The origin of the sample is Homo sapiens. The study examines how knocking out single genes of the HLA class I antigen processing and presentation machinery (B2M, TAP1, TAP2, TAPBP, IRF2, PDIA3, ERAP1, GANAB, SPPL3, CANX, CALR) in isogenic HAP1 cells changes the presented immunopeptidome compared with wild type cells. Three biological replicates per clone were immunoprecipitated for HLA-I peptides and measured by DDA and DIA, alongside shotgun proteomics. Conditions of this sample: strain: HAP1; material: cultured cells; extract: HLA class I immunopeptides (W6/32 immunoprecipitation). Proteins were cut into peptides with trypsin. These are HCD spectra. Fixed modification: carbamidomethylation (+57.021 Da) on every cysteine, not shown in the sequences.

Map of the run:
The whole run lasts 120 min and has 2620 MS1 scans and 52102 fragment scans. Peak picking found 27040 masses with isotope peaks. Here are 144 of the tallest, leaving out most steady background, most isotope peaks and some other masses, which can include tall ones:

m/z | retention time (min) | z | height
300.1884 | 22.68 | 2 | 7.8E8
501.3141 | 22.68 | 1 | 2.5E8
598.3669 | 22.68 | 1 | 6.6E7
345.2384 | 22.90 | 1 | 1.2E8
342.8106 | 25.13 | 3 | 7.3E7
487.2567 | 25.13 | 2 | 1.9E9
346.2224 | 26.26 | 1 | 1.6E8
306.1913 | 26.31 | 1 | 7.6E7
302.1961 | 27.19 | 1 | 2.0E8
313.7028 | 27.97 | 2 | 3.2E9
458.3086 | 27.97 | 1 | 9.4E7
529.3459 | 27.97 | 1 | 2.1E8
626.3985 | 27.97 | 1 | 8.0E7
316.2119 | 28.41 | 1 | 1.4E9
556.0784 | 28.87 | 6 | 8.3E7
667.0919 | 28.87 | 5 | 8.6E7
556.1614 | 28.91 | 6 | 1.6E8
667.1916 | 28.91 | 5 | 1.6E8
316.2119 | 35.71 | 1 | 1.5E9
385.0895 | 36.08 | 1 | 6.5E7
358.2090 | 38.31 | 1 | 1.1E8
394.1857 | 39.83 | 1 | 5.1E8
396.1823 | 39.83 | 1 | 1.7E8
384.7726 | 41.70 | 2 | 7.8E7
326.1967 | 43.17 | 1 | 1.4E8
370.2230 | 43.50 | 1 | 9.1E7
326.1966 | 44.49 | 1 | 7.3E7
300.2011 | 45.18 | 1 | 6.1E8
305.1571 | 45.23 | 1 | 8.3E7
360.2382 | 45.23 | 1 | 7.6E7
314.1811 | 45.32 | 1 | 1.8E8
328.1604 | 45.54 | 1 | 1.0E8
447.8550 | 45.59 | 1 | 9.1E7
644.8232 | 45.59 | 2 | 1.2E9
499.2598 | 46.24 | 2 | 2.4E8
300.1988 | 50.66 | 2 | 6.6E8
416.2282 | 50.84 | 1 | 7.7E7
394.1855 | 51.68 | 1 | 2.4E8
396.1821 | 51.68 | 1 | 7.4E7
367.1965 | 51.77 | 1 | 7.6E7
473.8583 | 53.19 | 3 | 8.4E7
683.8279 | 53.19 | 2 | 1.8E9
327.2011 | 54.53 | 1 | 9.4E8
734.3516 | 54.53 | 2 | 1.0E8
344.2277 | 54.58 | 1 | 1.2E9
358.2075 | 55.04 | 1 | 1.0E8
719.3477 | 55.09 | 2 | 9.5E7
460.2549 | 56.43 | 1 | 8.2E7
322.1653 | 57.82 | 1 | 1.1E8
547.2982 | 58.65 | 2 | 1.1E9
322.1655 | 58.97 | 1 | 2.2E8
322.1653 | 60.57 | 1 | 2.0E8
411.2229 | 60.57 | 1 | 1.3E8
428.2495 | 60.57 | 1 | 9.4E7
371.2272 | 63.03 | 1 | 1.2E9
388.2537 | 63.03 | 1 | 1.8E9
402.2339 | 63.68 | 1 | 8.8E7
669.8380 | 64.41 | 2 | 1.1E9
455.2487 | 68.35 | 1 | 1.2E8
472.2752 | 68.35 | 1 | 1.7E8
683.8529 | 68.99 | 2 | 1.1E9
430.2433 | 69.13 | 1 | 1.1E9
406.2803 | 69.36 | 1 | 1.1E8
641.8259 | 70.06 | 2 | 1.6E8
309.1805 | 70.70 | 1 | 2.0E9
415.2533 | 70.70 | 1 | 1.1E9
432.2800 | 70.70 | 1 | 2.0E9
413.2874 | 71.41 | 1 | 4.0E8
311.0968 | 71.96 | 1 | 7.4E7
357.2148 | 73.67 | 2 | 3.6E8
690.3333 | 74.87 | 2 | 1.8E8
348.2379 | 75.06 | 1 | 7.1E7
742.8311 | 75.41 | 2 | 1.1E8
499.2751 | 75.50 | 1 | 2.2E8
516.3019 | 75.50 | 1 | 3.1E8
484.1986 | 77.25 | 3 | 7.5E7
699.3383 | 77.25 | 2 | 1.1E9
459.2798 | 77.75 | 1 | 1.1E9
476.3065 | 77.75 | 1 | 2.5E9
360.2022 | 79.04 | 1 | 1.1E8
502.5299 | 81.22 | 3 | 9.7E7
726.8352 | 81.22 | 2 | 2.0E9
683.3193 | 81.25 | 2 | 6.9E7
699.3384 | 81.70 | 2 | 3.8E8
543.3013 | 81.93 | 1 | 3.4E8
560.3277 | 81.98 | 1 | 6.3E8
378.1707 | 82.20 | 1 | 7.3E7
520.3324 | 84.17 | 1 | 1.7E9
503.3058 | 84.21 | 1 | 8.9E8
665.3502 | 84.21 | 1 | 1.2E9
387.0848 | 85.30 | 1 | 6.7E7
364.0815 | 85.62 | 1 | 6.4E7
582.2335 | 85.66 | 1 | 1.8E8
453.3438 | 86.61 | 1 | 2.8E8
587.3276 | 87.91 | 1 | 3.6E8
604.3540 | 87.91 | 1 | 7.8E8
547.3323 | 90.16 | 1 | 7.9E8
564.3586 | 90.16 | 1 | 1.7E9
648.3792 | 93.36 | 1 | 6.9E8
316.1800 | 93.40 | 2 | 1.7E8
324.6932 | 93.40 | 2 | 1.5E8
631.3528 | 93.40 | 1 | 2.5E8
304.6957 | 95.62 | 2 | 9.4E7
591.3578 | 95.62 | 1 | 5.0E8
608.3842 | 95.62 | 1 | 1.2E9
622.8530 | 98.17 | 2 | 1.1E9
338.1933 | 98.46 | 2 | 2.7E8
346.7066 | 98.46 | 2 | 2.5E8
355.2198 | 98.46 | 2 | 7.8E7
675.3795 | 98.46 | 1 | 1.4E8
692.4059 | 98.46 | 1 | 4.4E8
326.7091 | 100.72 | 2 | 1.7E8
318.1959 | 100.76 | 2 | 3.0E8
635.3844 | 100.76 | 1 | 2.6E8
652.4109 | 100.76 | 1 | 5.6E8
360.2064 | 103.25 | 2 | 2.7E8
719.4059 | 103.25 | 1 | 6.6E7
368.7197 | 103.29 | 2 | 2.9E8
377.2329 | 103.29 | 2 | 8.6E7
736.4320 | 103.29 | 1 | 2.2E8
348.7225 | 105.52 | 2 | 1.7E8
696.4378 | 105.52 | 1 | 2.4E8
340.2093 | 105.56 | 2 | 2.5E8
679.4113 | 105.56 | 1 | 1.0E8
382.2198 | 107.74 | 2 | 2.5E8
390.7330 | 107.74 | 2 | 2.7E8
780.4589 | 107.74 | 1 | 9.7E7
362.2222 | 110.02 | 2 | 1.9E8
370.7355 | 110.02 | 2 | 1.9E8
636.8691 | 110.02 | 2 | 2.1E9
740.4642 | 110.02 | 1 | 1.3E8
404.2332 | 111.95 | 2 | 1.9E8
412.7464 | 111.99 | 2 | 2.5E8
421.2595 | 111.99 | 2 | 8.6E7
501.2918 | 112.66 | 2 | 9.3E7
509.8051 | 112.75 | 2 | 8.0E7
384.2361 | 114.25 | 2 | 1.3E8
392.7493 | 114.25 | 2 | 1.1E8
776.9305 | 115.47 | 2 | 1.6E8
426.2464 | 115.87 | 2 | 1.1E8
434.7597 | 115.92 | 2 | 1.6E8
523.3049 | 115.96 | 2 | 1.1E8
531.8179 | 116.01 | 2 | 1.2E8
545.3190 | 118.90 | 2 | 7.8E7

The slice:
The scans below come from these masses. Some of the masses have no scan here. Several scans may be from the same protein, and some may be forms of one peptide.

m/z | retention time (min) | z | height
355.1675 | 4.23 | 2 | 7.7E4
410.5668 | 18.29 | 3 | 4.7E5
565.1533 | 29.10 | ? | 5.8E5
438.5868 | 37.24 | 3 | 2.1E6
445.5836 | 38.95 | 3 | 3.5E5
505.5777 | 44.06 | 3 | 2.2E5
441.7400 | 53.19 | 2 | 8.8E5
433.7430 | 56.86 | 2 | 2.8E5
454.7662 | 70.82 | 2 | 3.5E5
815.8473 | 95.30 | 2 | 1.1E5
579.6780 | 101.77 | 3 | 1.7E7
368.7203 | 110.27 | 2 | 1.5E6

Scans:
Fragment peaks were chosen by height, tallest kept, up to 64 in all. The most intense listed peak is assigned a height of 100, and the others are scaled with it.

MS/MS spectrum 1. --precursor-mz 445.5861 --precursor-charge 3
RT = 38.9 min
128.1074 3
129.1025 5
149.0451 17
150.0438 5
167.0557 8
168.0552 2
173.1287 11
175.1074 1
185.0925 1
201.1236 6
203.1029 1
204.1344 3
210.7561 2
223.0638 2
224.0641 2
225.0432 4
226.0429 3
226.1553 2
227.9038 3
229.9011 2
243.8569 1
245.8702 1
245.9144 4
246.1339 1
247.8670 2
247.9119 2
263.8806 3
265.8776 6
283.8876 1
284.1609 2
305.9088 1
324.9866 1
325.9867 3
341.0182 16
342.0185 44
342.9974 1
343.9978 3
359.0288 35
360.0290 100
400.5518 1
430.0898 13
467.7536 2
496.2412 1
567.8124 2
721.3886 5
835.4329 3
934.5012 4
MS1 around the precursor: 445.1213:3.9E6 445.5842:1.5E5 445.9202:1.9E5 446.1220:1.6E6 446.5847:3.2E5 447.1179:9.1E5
Peak labels: a2 at 173.1287 | b2 at 201.1236 | y6 at 721.3886 | y1-H2O at 129.1025 | y8 at 934.5012 | y2 at 204.1344 | y7 at 835.4329 | y10++ at 567.8124 | b3-H2O at 284.1609 | y8++ at 467.7536 | y4 at 496.2412
Best hit: VTTVVNPKYEGK [0.90]
From: Integrin beta-1 (ITGB1, P05556)

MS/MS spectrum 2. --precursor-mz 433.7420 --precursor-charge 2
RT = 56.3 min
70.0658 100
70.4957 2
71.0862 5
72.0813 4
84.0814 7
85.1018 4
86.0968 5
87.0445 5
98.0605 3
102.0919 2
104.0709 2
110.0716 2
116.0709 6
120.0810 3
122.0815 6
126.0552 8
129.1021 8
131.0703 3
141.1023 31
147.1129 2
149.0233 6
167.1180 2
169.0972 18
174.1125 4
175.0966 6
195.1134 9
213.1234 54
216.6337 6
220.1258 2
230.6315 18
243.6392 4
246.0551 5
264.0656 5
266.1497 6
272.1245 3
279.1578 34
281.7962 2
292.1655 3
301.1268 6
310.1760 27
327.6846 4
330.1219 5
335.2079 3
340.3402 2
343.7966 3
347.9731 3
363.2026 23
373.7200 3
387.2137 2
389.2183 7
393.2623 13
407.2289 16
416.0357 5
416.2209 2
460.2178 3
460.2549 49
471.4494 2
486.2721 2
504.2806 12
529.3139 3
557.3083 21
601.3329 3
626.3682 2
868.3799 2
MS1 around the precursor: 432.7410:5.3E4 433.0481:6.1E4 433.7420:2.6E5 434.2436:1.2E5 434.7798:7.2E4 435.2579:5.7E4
Peak labels: immonium P at 70.0658 | b5 at 460.2549 | PA-CO internal at 141.1023 | y2 at 310.1760 | b4 at 363.2026 | b6 at 557.3083 | PA internal at 169.0972 | y3 at 407.2289 | y4 at 504.2806 | b2 at 195.1134 | y1-H2O at 129.1021 | y3-H2O at 389.2183 | immonium K-NH3 at 84.0814 | b3 at 266.1497 | y2-H2O at 292.1655 | a4 at 335.2079 | a6 at 529.3139 | y5 at 601.3329 | y4-H2O at 486.2721 | y1 at 147.1129 | a2 at 167.1180
Best hit: PPAPPPYK [0.99]
From: Histone-lysine N-methyltransferase 2B (KMT2B, Q9UMN6)

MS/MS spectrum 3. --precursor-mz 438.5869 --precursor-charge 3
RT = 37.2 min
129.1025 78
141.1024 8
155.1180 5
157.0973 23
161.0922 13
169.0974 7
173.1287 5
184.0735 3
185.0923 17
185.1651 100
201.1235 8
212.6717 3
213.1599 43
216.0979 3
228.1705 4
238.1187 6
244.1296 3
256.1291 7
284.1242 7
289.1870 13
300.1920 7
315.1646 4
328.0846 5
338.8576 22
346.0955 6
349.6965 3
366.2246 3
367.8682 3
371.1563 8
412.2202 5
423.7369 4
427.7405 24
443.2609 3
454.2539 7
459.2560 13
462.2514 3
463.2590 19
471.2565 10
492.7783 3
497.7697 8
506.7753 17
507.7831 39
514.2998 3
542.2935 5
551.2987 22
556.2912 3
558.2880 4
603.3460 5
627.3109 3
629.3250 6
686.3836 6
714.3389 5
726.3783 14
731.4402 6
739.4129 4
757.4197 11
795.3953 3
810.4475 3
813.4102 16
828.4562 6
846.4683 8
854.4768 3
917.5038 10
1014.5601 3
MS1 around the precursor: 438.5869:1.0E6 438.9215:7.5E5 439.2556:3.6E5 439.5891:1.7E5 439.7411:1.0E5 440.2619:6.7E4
Peak labels: -
Best hit: none found

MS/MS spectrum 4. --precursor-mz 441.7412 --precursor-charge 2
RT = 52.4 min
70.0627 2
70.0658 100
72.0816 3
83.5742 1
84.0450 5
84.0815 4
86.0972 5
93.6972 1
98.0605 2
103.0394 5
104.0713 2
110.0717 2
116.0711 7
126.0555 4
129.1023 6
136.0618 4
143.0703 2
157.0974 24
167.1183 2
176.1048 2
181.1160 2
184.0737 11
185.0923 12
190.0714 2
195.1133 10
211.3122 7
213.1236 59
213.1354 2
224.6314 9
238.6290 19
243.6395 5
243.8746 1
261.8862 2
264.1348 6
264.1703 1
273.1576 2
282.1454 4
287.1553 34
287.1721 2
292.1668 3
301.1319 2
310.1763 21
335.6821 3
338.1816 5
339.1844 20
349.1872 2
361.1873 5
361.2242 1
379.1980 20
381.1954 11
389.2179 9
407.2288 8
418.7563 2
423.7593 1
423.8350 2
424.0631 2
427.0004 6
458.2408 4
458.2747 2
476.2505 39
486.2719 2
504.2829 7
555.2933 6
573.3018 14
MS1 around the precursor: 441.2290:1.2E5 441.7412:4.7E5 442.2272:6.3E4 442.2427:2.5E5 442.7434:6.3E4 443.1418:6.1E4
Peak labels: immonium P at 70.0658 | y2 at 213.1236 | b5 at 476.2505 | a2 at 157.0974 | y3 at 310.1763 | b4 at 379.1980 | b6 at 573.3018 | b2 at 185.0923 | y2-H2O at 195.1133 | y4-H2O at 389.2179 | y4 at 407.2288 | y5 at 504.2829 | y1 at 116.0711 | b3-H2O at 264.1348 | b6-H2O at 555.2933 | b4-H2O at 361.1873 | b5-H2O at 458.2408 | b3 at 282.1454 | y3-H2O at 292.1668 | y1-H2O at 98.0605 | PPPPP internal at 486.2719
Best hit: SPPPPPPPP [0.98]
From: Protein virilizer homolog (VIRMA, Q69YN4) (or a close relative)

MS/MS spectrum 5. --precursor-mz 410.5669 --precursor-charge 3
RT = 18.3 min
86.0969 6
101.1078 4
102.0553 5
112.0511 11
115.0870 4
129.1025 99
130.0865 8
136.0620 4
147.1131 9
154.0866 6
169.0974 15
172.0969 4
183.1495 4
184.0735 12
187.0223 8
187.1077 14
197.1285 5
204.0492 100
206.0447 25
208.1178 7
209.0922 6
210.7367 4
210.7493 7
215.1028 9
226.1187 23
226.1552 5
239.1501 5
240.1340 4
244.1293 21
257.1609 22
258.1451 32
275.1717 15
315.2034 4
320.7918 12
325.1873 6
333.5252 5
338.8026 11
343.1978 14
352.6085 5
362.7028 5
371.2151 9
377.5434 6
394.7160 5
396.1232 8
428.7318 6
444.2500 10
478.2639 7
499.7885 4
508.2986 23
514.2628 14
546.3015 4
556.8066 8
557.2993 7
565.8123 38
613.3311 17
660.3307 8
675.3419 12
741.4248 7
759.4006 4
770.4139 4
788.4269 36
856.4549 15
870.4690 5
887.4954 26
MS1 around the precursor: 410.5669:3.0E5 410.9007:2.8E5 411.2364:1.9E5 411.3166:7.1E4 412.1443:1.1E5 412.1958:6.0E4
Peak labels: y1-H2O at 129.1025 | b2 at 258.1451 | y2-H2O at 257.1609 | b5 at 613.3311 | b7 at 856.4549 | y2 at 275.1717 | b4 at 514.2628 | y1 at 147.1131 | b6++ at 371.2151 | y1-NH3 at 130.0865 | b6 at 741.4248 | b8++ at 478.2639 | b7++ at 428.7318 | a1 at 102.0553 | b6-NH3++ at 362.7028 | b2-H2O at 240.1340 | immonium K at 101.1078
Best hit: EKQQVKDVQK [0.99]
From: Ribosome biogenesis protein BRX1 homolog (BRIX1, Q8TDN6)

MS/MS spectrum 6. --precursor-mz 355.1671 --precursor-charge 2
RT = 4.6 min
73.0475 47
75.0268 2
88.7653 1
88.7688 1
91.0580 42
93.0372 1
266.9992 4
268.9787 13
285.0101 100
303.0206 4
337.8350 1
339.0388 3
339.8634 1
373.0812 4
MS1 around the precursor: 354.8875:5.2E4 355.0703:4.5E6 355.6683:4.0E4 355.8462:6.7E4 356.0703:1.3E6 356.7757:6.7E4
Peak labels: -
Best hit: none found

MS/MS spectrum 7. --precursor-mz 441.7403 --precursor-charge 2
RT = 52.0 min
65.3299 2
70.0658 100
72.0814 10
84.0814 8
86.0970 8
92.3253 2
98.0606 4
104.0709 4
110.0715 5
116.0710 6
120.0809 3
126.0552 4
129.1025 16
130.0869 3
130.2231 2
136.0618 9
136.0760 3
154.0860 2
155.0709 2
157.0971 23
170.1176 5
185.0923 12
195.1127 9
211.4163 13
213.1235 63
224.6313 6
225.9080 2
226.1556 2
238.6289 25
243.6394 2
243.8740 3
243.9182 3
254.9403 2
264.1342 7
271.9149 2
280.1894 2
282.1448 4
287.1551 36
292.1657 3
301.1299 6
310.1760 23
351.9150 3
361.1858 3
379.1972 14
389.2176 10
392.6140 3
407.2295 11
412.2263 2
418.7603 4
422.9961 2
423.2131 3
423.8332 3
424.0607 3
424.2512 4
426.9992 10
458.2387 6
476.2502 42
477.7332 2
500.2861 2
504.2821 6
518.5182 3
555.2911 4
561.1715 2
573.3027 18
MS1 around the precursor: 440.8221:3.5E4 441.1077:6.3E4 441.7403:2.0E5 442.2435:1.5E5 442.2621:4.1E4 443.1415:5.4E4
Same precursor as scan 4 and at about the same time. Recurring here: that scan's b4, b5, b6, y1, y2, y3, y4 and y5.
Peak labels: immonium P at 70.0658 | y2 at 213.1235 | b5 at 476.2502 | y3 at 310.1760 | a2 at 157.0971 | b6 at 573.3027 | b4 at 379.1972 | b2 at 185.0923 | y4 at 407.2295 | y4-H2O at 389.2176 | y2-H2O at 195.1127 | b3-H2O at 264.1342 | y1 at 116.0710 | b5-H2O at 458.2387 | y5 at 504.2821 | b6-H2O at 555.2911 | y1-H2O at 98.0606 | b3 at 282.1448 | b4-H2O at 361.1858 | y3-H2O at 292.1657
Best hit: SPPPPPPPP [0.99]
From: Protein virilizer homolog (VIRMA, Q69YN4) (or a close relative)

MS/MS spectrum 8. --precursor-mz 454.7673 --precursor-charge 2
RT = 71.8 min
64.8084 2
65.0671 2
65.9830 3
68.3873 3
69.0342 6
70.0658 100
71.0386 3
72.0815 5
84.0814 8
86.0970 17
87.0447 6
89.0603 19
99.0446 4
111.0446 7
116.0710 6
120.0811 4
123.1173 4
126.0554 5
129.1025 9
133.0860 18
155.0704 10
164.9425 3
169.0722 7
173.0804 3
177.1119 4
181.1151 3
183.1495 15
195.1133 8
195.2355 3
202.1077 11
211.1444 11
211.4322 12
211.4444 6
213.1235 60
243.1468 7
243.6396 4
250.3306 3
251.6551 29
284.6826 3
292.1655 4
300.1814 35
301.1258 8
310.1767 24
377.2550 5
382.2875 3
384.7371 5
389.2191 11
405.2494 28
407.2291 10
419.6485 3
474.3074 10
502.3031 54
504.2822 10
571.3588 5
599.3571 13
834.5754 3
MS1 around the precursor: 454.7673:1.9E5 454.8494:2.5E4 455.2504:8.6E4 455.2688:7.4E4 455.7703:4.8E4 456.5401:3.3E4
Peak labels: immonium P at 70.0658 | y2 at 213.1235 | b5 at 502.3031 | b4 at 405.2494 | y3 at 310.1767 | immonium L/I at 86.0970 | a2 at 183.1495 | b6 at 599.3571 | y4-H2O at 389.2191 | b2 at 211.1444 | y5 at 504.2822 | a5 at 474.3074 | y4 at 407.2291 | y2-H2O at 195.1133 | y1 at 116.0710 | a4 at 377.2550 | a6 at 571.3588 | y3-H2O at 292.1655
Best hit: PLPPPPPPP [0.95]
From: Proline-, glutamic acid- and leucine-rich protein 1 (PELP1, Q8IZL8) (or a close relative)

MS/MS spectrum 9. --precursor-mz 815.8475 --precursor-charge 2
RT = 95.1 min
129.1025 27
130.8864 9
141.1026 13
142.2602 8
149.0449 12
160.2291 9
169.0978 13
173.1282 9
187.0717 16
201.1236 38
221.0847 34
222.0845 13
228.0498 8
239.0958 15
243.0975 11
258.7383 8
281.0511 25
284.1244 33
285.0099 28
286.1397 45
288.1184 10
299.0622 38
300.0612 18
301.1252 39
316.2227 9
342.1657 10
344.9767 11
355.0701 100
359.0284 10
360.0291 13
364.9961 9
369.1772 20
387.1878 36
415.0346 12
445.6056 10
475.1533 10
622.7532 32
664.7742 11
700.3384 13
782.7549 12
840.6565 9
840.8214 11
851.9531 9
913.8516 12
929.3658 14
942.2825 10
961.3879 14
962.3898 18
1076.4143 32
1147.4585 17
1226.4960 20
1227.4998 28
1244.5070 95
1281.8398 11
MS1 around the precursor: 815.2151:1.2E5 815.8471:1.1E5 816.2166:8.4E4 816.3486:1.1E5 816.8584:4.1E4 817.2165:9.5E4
Peak labels: -
Best hit: unknown

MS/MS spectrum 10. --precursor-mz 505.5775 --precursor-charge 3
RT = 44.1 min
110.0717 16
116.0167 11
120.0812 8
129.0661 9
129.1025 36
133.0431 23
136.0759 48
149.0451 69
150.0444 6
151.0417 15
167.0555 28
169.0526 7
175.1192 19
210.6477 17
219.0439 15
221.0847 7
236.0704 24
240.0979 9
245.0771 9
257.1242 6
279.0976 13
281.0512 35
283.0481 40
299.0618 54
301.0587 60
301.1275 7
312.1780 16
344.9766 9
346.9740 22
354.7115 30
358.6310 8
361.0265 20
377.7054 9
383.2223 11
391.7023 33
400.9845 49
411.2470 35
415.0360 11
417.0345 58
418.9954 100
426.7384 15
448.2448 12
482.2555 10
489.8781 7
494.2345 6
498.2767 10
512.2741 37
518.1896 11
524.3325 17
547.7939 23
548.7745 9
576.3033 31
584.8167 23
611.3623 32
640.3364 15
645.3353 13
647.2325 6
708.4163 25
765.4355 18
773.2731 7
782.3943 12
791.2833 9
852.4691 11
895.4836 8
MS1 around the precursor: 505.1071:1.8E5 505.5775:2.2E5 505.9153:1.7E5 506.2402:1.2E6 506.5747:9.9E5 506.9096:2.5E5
Peak labels: b8++ at 512.2741 | b6++ at 391.7023 | b10++ at 576.3033 | y2 at 236.0704 | b9++ at 547.7939 | immonium C(cam) at 133.0431 | immonium H at 110.0717 | b11++ at 640.3364 | b5 at 645.3353 | b7++ at 448.2448 | b6 at 782.3943 | b7 at 895.4836
Best hit: M[Oxidation]REIVHIQAGQCG [0.65]; alternatively M[Oxidation]REIVHLQAGQCG [0.35]
The sequence fits with Ile and with Leu.
From: Tubulin beta chain (TUBB, P07437) (or a close relative)

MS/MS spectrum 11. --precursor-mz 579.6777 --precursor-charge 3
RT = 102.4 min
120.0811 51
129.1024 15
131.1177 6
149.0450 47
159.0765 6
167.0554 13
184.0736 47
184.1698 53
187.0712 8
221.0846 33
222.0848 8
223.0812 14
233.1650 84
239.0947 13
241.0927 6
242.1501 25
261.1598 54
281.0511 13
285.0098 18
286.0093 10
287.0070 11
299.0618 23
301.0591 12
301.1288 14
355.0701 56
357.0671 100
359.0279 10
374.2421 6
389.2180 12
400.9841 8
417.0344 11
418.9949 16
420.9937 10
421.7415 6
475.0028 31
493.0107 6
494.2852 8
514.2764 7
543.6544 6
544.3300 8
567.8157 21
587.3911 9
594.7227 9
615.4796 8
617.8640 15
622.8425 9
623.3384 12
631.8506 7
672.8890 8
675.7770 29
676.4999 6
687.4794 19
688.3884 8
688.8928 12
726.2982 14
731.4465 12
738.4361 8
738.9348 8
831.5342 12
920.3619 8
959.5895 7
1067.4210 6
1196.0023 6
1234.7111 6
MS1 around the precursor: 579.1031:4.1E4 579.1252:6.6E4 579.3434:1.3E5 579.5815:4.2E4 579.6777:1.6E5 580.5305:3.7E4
Peak labels: -
Best hit: none found

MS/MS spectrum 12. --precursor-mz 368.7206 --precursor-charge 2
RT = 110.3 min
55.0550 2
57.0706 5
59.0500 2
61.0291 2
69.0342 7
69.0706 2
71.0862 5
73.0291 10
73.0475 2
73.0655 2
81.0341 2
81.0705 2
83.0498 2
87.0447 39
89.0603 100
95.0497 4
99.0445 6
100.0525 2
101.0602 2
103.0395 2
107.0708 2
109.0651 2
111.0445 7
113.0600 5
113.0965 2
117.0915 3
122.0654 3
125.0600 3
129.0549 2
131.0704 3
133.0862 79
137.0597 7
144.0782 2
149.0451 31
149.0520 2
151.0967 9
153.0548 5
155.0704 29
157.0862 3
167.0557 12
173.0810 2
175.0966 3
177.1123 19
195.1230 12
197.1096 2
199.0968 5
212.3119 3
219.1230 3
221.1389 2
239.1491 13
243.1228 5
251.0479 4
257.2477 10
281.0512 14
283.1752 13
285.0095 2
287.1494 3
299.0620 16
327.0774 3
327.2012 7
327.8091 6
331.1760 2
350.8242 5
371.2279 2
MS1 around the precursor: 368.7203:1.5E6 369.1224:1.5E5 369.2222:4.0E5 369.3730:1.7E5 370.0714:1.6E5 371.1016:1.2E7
Peak labels: -
Best hit: unassigned

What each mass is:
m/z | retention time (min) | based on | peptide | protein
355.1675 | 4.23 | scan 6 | unassigned | -
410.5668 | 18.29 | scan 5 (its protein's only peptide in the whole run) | EKQQVKDVQK | BRIX1 (rests on one peptide)
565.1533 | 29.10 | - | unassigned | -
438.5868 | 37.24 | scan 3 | unassigned | -
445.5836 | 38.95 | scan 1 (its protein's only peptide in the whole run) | VTTVVNPKYEGK | ITGB1 (rests on one peptide)
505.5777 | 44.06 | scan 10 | M[Oxidation]REIVHIQAGQCG (I or L uncertain) | TUBB (or a close relative)
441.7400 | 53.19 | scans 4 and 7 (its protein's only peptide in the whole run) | SPPPPPPPP | VIRMA (or a close relative) (rests on one peptide)
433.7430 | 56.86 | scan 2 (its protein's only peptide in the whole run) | PPAPPPYK | KMT2B (rests on one peptide)
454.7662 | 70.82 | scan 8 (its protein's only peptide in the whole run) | PLPPPPPPP | PELP1 (or a close relative) (rests on one peptide)
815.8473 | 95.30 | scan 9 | unassigned | -
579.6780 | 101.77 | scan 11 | unassigned | -
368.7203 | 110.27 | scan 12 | unassigned | -